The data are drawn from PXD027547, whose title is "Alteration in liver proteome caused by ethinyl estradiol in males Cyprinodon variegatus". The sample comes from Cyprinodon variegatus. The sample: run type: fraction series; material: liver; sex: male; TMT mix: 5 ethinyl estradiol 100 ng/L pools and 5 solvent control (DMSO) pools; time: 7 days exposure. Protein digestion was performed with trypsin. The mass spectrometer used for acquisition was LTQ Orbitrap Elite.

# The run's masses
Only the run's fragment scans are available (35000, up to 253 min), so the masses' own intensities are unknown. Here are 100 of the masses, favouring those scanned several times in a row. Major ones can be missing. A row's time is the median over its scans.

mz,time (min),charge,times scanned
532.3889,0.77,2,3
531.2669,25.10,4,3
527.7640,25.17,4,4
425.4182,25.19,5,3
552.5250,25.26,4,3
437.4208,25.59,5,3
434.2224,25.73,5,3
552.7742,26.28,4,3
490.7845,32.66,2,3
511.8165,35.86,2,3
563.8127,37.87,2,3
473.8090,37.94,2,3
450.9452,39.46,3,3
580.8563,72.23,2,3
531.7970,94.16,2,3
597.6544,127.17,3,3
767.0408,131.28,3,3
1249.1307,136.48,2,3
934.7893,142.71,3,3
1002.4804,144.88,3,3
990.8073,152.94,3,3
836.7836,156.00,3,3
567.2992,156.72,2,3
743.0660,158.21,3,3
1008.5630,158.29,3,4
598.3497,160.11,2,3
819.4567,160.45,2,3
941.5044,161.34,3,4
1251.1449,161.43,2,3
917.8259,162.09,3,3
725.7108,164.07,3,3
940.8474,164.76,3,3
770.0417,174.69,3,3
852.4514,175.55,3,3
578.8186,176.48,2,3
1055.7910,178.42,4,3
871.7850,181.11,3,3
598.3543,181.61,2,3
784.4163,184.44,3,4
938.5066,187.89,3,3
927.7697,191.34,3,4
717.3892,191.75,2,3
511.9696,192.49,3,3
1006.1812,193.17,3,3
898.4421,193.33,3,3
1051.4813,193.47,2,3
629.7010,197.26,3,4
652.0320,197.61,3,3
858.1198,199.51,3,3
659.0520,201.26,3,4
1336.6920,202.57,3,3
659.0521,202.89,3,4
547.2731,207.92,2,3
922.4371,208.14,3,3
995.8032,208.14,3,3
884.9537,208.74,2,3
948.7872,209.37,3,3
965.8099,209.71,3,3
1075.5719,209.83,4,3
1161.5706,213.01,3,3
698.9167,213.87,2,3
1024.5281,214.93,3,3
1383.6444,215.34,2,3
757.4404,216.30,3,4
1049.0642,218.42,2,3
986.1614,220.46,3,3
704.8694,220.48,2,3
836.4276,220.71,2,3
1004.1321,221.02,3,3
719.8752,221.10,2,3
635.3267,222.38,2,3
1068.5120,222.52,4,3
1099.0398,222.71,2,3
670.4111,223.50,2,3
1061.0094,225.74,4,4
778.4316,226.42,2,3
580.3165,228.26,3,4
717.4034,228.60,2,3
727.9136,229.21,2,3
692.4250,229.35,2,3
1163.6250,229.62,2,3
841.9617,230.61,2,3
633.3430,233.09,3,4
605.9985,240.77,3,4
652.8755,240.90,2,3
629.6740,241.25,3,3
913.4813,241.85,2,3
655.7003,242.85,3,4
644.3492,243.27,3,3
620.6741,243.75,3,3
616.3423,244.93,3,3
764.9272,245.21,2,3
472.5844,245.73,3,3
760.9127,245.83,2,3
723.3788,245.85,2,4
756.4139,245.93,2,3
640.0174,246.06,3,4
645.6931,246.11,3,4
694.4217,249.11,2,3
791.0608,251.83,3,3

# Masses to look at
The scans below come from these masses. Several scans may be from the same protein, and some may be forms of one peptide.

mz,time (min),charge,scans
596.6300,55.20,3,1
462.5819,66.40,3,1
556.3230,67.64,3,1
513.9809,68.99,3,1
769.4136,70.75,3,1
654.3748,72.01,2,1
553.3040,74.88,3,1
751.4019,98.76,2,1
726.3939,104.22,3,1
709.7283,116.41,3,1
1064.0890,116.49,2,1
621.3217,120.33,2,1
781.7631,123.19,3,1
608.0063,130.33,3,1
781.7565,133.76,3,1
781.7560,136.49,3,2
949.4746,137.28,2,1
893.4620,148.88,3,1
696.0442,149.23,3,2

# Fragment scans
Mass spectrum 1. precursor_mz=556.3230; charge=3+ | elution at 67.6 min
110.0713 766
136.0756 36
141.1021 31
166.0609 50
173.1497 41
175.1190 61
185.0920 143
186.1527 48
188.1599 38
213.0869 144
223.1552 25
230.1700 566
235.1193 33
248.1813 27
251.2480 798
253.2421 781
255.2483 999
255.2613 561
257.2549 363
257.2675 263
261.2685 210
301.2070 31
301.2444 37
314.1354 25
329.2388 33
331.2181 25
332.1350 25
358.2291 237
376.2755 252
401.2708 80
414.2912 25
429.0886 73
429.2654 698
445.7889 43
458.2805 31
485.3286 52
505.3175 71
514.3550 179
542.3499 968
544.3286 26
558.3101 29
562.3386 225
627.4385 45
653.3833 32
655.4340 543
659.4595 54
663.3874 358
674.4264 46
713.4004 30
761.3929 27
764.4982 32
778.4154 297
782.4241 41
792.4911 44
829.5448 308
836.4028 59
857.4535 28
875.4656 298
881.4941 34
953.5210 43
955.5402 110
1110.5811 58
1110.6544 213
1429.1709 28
Match: (tmt)-QAIIHPDTGEK(tmt) - almost certain, 99%
Source protein: Sidoreflexin (A0A3Q2D0X1)
Peaks accounted for:
110.07,imm. H
185.09,PD-CO internal
213.09,PD internal
230.17,whole tag
235.12,HP internal
314.14,PDT internal
358.23,b1
376.28,y1
401.27,a2
429.27,b2
505.32,y2
514.36,a3
542.35,b3
544.33,y3-H2O
562.34,y3
627.44,a4
655.43,b4
663.39,y4
761.39,y5-NH3
764.50,a5
778.42,y5
792.49,b5
857.45,y6-H2O
875.47,y6

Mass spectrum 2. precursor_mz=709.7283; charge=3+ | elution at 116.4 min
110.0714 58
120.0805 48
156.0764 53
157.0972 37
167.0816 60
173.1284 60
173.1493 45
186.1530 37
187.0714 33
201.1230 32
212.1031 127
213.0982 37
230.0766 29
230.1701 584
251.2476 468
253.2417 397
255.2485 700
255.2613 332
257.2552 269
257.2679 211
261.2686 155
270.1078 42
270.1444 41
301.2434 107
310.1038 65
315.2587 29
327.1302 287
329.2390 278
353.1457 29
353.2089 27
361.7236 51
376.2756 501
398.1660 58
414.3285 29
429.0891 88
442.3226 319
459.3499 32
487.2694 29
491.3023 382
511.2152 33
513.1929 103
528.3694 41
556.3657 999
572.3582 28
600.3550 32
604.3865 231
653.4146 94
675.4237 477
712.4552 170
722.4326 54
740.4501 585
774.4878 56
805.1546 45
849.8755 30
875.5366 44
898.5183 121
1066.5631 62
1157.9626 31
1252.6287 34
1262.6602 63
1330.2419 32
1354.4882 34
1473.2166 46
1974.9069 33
Match: (tmt)-VLNPSPNDADTVAIDK(tmt) - almost certain, 99%
Source protein: Catechol-O-methyltransferase domain containing 1 (A0A3Q2DIW1)
Peaks accounted for:
173.13,TV-CO internal
187.07,DA internal
201.12,TV internal
212.10,NP internal
230.08,ND internal
230.17,whole tag
301.24,a1
327.13,PND internal
329.24,b1
376.28,y1
398.17,PNDA internal
414.33,a2
442.32,b2
487.27,y7-NH3^2
491.30,y2
511.22,PSPND internal
513.19,PNDAD internal
528.37,a3
556.37,b3
604.39,y3
653.41,b4
675.42,y4
712.46,a5
722.43,b5-H2O
740.45,b5
774.49,y5
875.54,y6
1066.56,b8
1252.63,b10

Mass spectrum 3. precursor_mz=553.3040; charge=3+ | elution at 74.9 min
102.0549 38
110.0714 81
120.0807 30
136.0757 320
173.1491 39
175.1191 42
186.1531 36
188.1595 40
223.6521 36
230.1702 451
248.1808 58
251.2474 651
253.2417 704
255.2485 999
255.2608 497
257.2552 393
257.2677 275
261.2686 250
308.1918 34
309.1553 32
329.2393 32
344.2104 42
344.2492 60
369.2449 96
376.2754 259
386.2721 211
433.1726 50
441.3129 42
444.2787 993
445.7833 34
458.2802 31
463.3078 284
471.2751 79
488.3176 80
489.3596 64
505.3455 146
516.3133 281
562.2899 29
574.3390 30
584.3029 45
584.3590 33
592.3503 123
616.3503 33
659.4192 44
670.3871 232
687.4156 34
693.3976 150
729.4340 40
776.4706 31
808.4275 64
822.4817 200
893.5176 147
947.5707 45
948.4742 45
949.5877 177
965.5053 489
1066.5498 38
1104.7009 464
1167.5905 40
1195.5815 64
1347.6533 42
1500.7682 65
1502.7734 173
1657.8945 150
Match: (tmt)-RFPGYDTESK(tmt) - almost certain, 99%
Source protein: Ribosomal protein L5 (A0A3Q2CW97)
Peaks accounted for:
102.05,imm. E
120.08,imm. F
136.08,imm. Y
230.17,whole tag
344.21,b4^2
376.28,y1
386.27,b1
433.17,PGYD internal
463.31,y2
505.35,a2
516.31,b2-NH3
574.34,y3-H2O
592.35,y3
659.42,a4
670.39,b4-NH3
687.42,b4
693.40,y4
808.43,y5
948.47,b6-NH3
965.51,b6
1066.55,b7
1657.89,prec

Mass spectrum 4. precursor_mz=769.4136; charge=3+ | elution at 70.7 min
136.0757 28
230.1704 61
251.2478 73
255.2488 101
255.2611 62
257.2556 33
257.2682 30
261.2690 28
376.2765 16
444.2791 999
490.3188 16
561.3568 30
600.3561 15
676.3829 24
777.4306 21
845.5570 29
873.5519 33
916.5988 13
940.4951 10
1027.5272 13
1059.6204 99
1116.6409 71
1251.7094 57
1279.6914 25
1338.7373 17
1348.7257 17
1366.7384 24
Match: (tmt)-K(tmt)TGQADGYSYTDANK(tmt) - almost certain, 99%
Source protein: Cytochrome c (A0A3Q2D5B7)
Peaks accounted for:
136.08,imm. Y
230.17,whole tag
376.28,y1
490.32,y2
561.36,y3
676.38,y4
777.43,y5
845.56,a4
873.55,b4
940.50,y6
1027.53,y7
1059.62,b6
1116.64,b7
1338.74,a9
1348.73,b9-H2O
1366.74,b9

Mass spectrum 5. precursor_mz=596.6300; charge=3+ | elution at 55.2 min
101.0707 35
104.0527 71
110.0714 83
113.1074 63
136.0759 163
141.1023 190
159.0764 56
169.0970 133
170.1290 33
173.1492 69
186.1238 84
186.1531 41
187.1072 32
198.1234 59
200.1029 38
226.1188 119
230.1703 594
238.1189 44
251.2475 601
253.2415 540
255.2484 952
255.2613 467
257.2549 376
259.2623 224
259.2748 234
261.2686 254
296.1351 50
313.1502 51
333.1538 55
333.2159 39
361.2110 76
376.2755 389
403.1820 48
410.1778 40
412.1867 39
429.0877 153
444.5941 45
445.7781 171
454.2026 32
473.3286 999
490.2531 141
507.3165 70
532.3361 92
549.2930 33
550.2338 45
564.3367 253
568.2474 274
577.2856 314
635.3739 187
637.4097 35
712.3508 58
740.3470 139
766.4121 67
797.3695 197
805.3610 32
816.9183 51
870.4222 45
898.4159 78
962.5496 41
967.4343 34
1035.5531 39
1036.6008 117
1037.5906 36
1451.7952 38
Match: SAHGTNPASAQMAGMK(tmt) - almost certain, 99%
Source protein: Glycine cleavage system P protein (A0A3Q2D4F9)
Peaks accounted for:
101.07,imm. Q
104.05,imm. M
110.07,imm. H
159.08,b2
230.17,whole tag
296.14,b3
333.15,b7^2
376.28,y1
403.18,b9-H2O^2
412.19,b9^2
454.20,b5
507.32,y2
550.23,b6-H2O
564.34,y3
568.25,b6
635.37,y4
766.41,y5
805.36,b9-H2O

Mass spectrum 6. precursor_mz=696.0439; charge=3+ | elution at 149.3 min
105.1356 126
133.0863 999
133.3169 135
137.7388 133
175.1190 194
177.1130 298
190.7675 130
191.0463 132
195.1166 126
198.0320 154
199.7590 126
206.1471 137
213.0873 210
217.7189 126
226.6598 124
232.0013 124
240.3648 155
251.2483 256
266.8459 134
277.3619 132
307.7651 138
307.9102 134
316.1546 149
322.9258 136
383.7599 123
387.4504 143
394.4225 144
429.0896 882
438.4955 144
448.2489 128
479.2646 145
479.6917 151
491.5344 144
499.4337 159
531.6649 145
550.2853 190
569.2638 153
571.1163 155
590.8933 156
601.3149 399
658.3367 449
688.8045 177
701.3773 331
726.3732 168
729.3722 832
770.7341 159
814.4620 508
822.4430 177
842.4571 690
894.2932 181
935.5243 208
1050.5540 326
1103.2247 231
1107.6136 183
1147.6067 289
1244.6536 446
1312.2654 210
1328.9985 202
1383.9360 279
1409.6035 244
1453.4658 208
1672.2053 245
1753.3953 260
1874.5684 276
Match: (tmt)-AANN(deam)GALPPDLSYIVNAR - highly likely, 90% or (tmt)-AAN(deam)NGALPPDLSYIVNAR - less likely, 10%
Source protein: Cytochrome c1, heme protein, mitochondrial (A0A3Q2GAD7)
Fragments explained for the leading candidate:
175.12,y1
601.31,b4
658.34,b5
701.38,a6
729.37,b6
814.46,a7
822.44,y7
842.46,b7
935.52,y8
1050.55,y9
1147.61,y10
1244.65,y11

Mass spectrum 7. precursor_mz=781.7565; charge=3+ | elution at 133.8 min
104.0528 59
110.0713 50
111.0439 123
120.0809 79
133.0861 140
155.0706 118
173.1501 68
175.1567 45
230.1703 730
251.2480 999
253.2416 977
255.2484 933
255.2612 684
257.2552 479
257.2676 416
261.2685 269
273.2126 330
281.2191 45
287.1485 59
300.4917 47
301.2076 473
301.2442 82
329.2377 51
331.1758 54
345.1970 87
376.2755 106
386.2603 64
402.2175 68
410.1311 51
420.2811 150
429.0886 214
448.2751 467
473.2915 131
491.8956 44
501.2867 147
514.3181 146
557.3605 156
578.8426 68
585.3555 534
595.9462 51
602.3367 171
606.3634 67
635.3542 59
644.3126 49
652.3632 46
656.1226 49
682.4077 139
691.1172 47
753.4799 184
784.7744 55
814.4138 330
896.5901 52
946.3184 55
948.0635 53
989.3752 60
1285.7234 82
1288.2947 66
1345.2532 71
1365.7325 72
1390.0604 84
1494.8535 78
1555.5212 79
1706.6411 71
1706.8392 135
Match: (tmt)-N(deam)GVTPDMIEEMYK(tmt)K(tmt) - highly likely, 90%
Source protein: Ribosomal protein L5 (A0A3Q2CW97)
Peaks accounted for:
104.05,imm. M
230.17,whole tag
345.20,b1
376.28,y1
402.22,b2
473.29,a3
501.29,b3
514.32,y4^2
578.84,y5^2
602.34,b4
814.41,b6
896.59,y3
1285.72,y6

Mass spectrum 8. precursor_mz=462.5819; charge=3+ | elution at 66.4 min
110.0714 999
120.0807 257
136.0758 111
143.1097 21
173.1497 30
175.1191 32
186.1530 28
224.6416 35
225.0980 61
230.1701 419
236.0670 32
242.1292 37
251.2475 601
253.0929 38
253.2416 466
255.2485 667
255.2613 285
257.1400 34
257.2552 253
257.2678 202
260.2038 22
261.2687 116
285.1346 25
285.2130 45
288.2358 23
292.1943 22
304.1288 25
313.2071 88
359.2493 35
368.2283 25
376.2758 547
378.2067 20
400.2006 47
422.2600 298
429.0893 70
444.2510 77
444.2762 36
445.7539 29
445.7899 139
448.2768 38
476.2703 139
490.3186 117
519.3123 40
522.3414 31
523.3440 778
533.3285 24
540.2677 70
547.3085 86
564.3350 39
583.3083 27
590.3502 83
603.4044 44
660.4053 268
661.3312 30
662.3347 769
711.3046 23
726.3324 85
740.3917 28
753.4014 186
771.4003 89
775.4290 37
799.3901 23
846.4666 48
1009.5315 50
Match: (tmt)-M(ox)YADHFK(tmt) - almost certain, 99%
Source protein: Flavin-containing monooxygenase (A0A3Q2D7L2)
Peaks accounted for:
110.07,imm. H
120.08,imm. F
136.08,imm. Y
230.17,whole tag
359.25,y1-NH3
376.28,y1
476.27,b2-CH4SO
523.34,y2
540.27,b2
547.31,b3-CH4SO
583.31,a3
660.41,y3
662.33,b4-CH4SO
726.33,b4
775.43,y4
799.39,b5-CH4SO
846.47,y5
1009.53,y6

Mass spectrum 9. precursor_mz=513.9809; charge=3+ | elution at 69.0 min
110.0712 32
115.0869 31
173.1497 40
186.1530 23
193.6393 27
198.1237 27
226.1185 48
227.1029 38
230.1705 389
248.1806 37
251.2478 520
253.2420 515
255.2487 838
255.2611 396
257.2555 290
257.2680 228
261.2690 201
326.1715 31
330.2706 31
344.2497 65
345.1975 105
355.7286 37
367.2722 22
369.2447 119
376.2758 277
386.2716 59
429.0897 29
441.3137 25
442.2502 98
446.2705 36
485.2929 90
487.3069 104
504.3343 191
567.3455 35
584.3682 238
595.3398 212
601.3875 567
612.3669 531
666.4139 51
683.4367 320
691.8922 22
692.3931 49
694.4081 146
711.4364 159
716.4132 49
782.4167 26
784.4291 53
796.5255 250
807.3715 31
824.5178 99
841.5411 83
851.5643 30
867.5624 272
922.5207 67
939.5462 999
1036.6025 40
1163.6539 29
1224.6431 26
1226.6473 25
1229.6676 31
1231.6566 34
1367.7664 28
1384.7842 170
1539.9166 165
Match: (tmt)-RPEVLDPQK(tmt) - almost certain, 99%
Source protein: Cytochrome b-c1 complex subunit Rieske, mitochondrial (A0A3Q2D4Y6)
Peaks accounted for:
193.64,b1^2
230.17,whole tag
326.17,PEV internal
376.28,y1
386.27,b1
487.31,y2-NH3
504.33,y2
584.37,a3
595.34,b3-NH3
601.39,y3
612.37,b3
683.44,a4
694.41,b4-NH3
711.44,b4
716.41,y4
796.53,a5
824.52,b5
922.52,b6-NH3
939.55,b6
1036.60,b7
1539.92,prec

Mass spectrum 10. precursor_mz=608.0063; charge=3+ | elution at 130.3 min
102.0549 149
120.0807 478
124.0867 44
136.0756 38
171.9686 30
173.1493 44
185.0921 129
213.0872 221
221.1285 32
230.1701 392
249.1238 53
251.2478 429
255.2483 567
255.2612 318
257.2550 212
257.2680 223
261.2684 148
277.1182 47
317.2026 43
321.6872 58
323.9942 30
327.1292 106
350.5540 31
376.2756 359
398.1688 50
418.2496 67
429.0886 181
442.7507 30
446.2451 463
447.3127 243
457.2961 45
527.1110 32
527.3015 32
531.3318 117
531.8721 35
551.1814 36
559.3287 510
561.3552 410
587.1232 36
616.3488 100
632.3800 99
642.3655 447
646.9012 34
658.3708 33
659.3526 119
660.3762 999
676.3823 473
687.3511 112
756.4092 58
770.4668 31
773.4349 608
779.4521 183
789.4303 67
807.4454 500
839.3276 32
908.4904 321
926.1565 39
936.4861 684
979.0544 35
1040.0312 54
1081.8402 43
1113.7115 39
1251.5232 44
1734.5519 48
Match: (tmt)-SELTFELPDNAK(tmt) - almost certain, 99%
Source protein: Transmembrane emp24 domain-containing protein 7 (A0A3Q2GCU6)
Peaks accounted for:
102.05,imm. E
120.08,imm. F
185.09,PD-CO internal
213.09,PD internal
221.13,TF-CO internal
230.17,whole tag
249.12,TF internal
277.12,FE internal
317.20,b1
327.13,PDN internal
376.28,y1
398.17,PDNA internal
418.25,a2
446.25,b2
447.31,y2
531.33,a3
559.33,b3
561.36,y3
632.38,a4
642.37,b4-H2O
658.37,y4-H2O
659.35,y4-NH3
660.38,b4
676.38,y4
756.41,y5-NH3
773.43,y5
779.45,a5
789.43,b5-H2O
807.45,b5
908.49,a6
936.49,b6

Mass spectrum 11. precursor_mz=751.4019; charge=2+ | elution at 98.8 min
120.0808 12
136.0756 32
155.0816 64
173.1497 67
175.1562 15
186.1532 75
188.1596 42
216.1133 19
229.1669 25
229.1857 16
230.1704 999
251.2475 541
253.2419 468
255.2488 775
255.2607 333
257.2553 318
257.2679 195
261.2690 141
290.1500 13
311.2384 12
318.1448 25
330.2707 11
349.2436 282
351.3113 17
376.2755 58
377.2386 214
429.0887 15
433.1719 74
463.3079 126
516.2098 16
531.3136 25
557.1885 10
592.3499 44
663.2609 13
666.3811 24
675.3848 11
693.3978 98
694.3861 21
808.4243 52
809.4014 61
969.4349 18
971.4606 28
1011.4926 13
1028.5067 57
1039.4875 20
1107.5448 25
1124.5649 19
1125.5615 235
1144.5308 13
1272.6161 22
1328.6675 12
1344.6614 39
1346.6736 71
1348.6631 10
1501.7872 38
Against scan 3, the neutral mass is about 156.10 Da lighter. Recurring here: scan 3's y1, y2, y3, y4 and y5. Shifted by that mass: that scan's b4 to 531.31 (b3 here), b6 to 809.40 (b5 here).
Match: (tmt)-FPGYDTESK(tmt) - almost certain, 99%
Source protein: Ribosomal protein L5 (A0A3Q2CW97)
Peaks accounted for:
120.08,imm. F
136.08,imm. Y
230.17,whole tag
318.14,PGY internal
349.24,a1
376.28,y1
377.24,b1
433.17,PGYD internal
463.31,y2
531.31,b3
592.35,y3
663.26,PGYDTE internal
675.38,y4-H2O
693.40,y4
808.42,y5
809.40,b5
1011.49,a7
1028.51,y7
1039.49,b7
1107.54,y8-H2O
1125.56,y8
1501.79,prec

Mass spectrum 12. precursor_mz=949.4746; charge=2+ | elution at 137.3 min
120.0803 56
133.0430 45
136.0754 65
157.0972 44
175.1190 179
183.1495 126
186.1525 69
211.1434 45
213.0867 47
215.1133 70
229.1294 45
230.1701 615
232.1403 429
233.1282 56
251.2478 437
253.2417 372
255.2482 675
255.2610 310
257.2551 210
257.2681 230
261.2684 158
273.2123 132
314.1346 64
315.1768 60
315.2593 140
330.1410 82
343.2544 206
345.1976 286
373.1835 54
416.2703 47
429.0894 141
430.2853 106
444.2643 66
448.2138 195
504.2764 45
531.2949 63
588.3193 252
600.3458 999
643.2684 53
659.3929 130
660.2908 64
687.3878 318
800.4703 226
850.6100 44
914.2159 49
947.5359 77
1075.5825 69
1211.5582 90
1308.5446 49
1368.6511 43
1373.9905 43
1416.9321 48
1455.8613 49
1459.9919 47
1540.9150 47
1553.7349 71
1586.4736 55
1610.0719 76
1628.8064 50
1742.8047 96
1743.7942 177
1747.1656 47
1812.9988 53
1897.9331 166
Match: (tmt)-DVSGVLFQYPDTDGR - highly likely, 90%
Source protein: Glycine cleavage system P protein (A0A3Q2D4F9)
Peaks accounted for:
120.08,imm. F
136.08,imm. Y
175.12,y1
215.11,y2-NH3
230.17,whole tag
232.14,y2
314.13,PDT internal
330.14,y3-NH3
345.20,b1
416.27,a2
444.26,b2
448.21,y4
531.29,b3
588.32,b4
643.27,y6-NH3
659.39,a5
660.29,y6
687.39,b5
800.47,b6
947.54,b7
1075.58,b8
1211.56,y10
1553.73,y14
1897.93,prec

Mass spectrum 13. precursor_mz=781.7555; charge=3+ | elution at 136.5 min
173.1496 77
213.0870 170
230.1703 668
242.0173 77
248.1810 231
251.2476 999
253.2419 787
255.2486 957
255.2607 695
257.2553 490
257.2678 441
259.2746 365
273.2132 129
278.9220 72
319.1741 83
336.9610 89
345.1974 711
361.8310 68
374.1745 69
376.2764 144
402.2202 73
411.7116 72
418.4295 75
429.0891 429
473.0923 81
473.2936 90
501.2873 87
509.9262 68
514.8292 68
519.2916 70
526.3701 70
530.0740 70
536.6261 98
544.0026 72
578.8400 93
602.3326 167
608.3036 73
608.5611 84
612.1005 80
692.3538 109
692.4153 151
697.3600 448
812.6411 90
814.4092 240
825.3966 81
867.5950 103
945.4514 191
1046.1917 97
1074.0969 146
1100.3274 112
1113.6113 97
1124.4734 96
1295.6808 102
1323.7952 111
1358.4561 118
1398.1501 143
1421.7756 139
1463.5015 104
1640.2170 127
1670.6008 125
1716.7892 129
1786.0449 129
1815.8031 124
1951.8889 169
Same precursor as scan 7, but 3 min later. The peaks in common include scan 7's b1, b2, b3, b4, b6, y1 and y5^2.
Match: (tmt)-N(deam)GVTPDMIEEMYK(tmt)K(tmt) - more likely than not, 80%
Source protein: Ribosomal protein L5 (A0A3Q2CW97), if the peptide is right
Peaks accounted for:
230.17,whole tag
345.20,b1
376.28,y1
402.22,b2
473.29,a3
501.29,b3
578.84,y5^2
602.33,b4
814.41,b6
945.45,b7

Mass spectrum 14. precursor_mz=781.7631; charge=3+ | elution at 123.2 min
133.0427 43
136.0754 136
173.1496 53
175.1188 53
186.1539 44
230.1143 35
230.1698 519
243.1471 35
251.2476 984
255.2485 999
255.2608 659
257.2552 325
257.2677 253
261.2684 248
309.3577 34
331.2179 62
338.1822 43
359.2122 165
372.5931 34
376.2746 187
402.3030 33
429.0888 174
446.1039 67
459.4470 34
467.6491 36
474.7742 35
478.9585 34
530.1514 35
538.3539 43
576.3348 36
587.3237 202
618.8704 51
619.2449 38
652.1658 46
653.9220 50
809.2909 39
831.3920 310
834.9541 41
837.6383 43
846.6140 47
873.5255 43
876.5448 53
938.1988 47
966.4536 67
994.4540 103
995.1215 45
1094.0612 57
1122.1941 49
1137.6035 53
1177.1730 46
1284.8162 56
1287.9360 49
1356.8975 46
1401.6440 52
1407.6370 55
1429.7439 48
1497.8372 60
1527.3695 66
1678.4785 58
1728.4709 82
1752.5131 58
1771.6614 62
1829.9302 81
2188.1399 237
Match: (tmt)-ELDEDYLC(cam)TELK(tmt)K(tmt) - highly likely, 90%
Source protein: Coactosin-like protein (A0A3Q2E1B5)
Peaks accounted for:
133.04,imm. C(cam)
136.08,imm. Y
230.17,whole tag
331.22,a1
359.21,b1
376.27,y1
587.32,b3
618.87,y6^2
831.39,b5
846.61,y3
966.45,a6
994.45,b6

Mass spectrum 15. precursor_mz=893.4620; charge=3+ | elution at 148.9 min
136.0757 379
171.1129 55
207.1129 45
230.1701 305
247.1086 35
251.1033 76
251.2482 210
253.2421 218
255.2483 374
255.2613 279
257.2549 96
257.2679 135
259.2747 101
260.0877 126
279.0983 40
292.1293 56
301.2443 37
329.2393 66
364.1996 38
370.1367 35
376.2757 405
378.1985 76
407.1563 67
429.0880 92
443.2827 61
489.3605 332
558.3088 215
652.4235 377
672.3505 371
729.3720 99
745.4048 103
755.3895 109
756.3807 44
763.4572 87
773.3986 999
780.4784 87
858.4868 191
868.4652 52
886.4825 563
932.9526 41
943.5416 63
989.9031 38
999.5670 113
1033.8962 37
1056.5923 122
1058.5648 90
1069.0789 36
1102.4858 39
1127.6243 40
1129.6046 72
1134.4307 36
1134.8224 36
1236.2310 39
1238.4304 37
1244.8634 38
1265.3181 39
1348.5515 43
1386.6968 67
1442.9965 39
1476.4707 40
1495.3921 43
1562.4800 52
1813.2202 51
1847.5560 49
Match: (tmt)-VNDNTILGASGDYADYQYLK(tmt) - almost certain, 99%
Source protein: Proteasome subunit beta (A0A3Q2C918)
Peaks accounted for:
136.08,imm. Y
171.11,LG internal
230.17,whole tag
251.10,DY-CO internal
260.09,SGD internal
279.10,DY internal
292.13,YQ internal
301.24,a1
329.24,b1
376.28,y1
407.16,DYQ internal
443.28,b2
489.36,y2
558.31,b3
652.42,y3
672.35,b4
745.40,a5
755.39,b5-H2O
756.38,b5-NH3
763.46,y4-NH3
773.40,b5
780.48,y4
858.49,a6
868.47,b6-H2O
886.48,b6
943.54,y5
999.57,b7
1056.59,b8
1058.56,y6
1127.62,b9
1129.60,y7
1386.70,b12

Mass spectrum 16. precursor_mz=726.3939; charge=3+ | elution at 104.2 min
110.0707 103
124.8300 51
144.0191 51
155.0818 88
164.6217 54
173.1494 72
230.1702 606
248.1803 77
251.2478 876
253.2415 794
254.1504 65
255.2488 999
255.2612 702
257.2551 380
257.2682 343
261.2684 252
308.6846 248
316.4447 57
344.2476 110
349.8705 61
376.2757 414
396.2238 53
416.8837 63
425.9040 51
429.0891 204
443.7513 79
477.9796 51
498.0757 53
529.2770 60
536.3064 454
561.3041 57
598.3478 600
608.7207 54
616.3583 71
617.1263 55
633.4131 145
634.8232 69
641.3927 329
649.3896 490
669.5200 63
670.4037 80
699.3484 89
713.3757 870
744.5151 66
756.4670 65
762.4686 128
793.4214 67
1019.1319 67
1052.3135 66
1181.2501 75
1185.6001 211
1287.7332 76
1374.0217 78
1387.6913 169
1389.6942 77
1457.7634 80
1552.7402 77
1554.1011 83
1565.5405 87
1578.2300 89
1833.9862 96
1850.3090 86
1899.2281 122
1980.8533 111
Match: (tmt)-RPDN(deam)SLGSAGTEILC(cam)K(tmt) - almost certain, 99%
Source protein: Peptide-methionine (R)-S-oxide reductase (A0A3Q2DVT7)
Peaks accounted for:
230.17,whole tag
376.28,y1
529.28,b8^2
536.31,y2
598.35,b3
634.82,b11-H2O^2
649.39,y3
699.35,b12-H2O^2
713.38,b4
762.47,y4
1185.60,b10

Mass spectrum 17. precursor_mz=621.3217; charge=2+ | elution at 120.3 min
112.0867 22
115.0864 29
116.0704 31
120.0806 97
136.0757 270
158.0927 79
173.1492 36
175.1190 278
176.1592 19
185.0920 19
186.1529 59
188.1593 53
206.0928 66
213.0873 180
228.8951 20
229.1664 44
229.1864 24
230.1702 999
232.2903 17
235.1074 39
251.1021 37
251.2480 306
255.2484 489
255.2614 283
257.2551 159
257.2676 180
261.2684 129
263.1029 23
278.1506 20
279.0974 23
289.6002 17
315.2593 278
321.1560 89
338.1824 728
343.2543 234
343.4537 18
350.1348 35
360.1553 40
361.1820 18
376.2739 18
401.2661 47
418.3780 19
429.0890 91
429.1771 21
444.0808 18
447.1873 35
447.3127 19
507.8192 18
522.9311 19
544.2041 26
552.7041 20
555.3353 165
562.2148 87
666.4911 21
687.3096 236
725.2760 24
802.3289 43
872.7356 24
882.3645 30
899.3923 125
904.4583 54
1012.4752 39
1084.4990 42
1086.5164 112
Match: (tmt)-IPDFSDYR - almost certain, 98%
Source protein: Cytochrome b-c1 complex subunit Rieske, mitochondrial (A0A3Q2D4Y6)
Peaks accounted for:
112.09,imm. R-NH3
120.08,imm. F
136.08,imm. Y
158.09,y1-NH3
175.12,y1
230.17,whole tag
315.26,a1
321.16,y2-NH3
338.18,y2
343.25,b1
350.13,DFS internal
360.16,PDF internal
447.19,PDFS internal
555.34,b3
562.21,PDFSD internal
687.31,y5
725.28,PDFSDY internal
802.33,y6
882.36,y7-NH3
899.39,y7
904.46,b6

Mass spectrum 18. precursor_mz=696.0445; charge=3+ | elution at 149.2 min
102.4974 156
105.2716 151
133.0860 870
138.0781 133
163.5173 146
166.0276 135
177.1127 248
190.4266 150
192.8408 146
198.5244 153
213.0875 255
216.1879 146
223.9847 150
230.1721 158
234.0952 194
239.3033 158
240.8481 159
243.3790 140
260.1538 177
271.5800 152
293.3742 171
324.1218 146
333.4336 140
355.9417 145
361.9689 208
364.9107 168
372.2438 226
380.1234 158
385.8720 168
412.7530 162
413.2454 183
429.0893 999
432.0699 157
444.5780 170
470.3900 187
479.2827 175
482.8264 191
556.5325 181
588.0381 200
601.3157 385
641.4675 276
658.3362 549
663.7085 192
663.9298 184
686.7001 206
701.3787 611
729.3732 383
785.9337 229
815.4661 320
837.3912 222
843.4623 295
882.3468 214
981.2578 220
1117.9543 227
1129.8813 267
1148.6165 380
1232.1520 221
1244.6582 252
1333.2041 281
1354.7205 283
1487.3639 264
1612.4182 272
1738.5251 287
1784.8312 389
Match: (tmt)-AANN(deam)GALPPDLSYIVNAR - less likely, 35%
Source protein: Cytochrome c1, heme protein, mitochondrial (A0A3Q2GAD7), if the peptide is right
Peaks accounted for:
230.17,whole tag
372.24,b2
601.32,b4
658.34,b5
701.38,a6
729.37,b6
1244.66,y11

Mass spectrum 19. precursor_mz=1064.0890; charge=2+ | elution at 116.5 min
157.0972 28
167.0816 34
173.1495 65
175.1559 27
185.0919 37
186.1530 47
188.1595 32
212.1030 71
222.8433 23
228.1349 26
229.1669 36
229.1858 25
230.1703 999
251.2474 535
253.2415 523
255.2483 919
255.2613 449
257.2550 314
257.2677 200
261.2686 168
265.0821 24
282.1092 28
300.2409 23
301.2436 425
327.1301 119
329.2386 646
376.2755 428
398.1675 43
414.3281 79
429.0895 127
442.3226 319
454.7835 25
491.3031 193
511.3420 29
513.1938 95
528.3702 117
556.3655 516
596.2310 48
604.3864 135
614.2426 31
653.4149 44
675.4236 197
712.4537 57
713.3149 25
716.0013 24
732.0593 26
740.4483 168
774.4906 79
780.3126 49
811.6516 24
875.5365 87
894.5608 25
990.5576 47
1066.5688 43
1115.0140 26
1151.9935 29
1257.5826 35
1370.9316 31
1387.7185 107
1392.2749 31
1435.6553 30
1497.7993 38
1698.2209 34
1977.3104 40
Same neutral mass as scan 2, in a different charge state and at about the same time. Shared peaks include that scan's b5, b8, y1, y2, y3, y4, y5 and y6.
Match: (tmt)-VLNPSPNDADTVAIDK(tmt) - almost certain, 99%
Source protein: Catechol-O-methyltransferase domain containing 1 (A0A3Q2DIW1)
Peaks accounted for:
230.17,whole tag
301.24,a1
327.13,PND internal
329.24,b1
376.28,y1
398.17,PNDA internal
414.33,a2
442.32,b2
491.30,y2
513.19,PNDAD internal
528.37,a3
556.37,b3
604.39,y3
614.24,PNDADT internal
653.41,b4
675.42,y4
712.45,a5
740.45,b5
774.49,y5
875.54,y6
990.56,y7
1066.57,b8
1387.72,y11

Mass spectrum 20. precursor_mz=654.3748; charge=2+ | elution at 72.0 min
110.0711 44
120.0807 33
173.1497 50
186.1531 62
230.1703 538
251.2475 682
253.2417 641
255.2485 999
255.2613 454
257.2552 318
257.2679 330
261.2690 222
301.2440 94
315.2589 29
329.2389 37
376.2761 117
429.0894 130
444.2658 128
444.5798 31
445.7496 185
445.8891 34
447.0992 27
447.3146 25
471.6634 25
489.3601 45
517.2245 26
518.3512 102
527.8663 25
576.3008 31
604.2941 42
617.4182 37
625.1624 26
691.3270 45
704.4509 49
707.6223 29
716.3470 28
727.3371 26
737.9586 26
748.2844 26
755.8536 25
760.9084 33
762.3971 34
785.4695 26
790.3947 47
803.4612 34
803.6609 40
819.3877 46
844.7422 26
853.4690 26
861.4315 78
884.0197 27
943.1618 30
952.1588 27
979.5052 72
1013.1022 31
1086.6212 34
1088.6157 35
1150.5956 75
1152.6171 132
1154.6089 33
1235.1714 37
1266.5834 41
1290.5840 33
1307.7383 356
Match: (tmt)-VN(deam)C(cam)SVAAK(tmt) - highly likely, 90%
Source protein: Glycine cleavage system P protein (A0A3Q2D4F9)
Peaks accounted for:
230.17,whole tag
301.24,a1
329.24,b1
376.28,y1
444.27,b2
447.31,y2
518.35,y3
576.30,a3
604.29,b3
617.42,y4
691.33,b4
704.45,y5
762.40,a5
790.39,b5
861.43,b6
979.51,y7
1307.74,prec

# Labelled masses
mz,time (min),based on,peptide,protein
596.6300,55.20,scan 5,SAHGTNPASAQMAGMK(tmt),Glycine cleavage system P protein (A0A3Q2D4F9)
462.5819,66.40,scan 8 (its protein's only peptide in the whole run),(tmt)-M(ox)YADHFK(tmt),Flavin-containing monooxygenase (A0A3Q2D7L2) (rests on one peptide)
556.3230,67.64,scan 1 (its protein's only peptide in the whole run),(tmt)-QAIIHPDTGEK(tmt),Sidoreflexin (A0A3Q2D0X1) (rests on one peptide)
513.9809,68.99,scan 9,(tmt)-RPEVLDPQK(tmt),"Cytochrome b-c1 complex subunit Rieske, mitochondrial (A0A3Q2D4Y6)"
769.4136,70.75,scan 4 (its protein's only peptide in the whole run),(tmt)-K(tmt)TGQADGYSYTDANK(tmt),Cytochrome c (A0A3Q2D5B7) (rests on one peptide)
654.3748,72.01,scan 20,(tmt)-VN(deam)C(cam)SVAAK(tmt),Glycine cleavage system P protein (A0A3Q2D4F9)
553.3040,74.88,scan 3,(tmt)-RFPGYDTESK(tmt),Ribosomal protein L5 (A0A3Q2CW97)
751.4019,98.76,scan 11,(tmt)-FPGYDTESK(tmt),Ribosomal protein L5 (A0A3Q2CW97)
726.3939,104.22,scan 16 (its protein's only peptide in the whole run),(tmt)-RPDN(deam)SLGSAGTEILC(cam)K(tmt),Peptide-methionine (R)-S-oxide reductase (A0A3Q2DVT7) (rests on one peptide)
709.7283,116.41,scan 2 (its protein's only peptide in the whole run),(tmt)-VLNPSPNDADTVAIDK(tmt),Catechol-O-methyltransferase domain containing 1 (A0A3Q2DIW1) (rests on one peptide)
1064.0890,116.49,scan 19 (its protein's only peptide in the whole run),(tmt)-VLNPSPNDADTVAIDK(tmt),Catechol-O-methyltransferase domain containing 1 (A0A3Q2DIW1) (rests on one peptide)
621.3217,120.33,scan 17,(tmt)-IPDFSDYR,"Cytochrome b-c1 complex subunit Rieske, mitochondrial (A0A3Q2D4Y6)"
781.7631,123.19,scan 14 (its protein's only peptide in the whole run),(tmt)-ELDEDYLC(cam)TELK(tmt)K(tmt),Coactosin-like protein (A0A3Q2E1B5) (rests on one peptide)
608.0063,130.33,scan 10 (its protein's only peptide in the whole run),(tmt)-SELTFELPDNAK(tmt),Transmembrane emp24 domain-containing protein 7 (A0A3Q2GCU6) (rests on one peptide)
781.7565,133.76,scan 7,(tmt)-N(deam)GVTPDMIEEMYK(tmt)K(tmt),Ribosomal protein L5 (A0A3Q2CW97)
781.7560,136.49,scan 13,(tmt)-N(deam)GVTPDMIEEMYK(tmt)K(tmt) (uncertain),"Ribosomal protein L5 (A0A3Q2CW97), if the peptide is right"
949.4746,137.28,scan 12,(tmt)-DVSGVLFQYPDTDGR,Glycine cleavage system P protein (A0A3Q2D4F9)
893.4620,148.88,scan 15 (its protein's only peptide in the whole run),(tmt)-VNDNTILGASGDYADYQYLK(tmt),Proteasome subunit beta (A0A3Q2C918) (rests on one peptide)
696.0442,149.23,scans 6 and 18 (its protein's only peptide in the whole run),(tmt)-AANN(deam)GALPPDLSYIVNAR (site uncertain),"Cytochrome c1, heme protein, mitochondrial (A0A3Q2GAD7) (rests on one peptide)"

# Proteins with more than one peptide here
- Scans 3, 7 and 11: 3 peptides of Ribosomal protein L5 (A0A3Q2CW97). These scans cover residues 166-175 and 216-229 of its 284 residues. Scan 13 may belong here too.
- Scans 5, 12 and 20: 3 peptides of Glycine cleavage system P protein (A0A3Q2D4F9). These scans cover residues 306-320, 488-495 and 697-712 of its 1067 residues.
- Scans 9 and 17: 2 peptides of Cytochrome b-c1 complex subunit Rieske, mitochondrial (A0A3Q2D4Y6). These scans cover residues 51-67 of its 240 residues.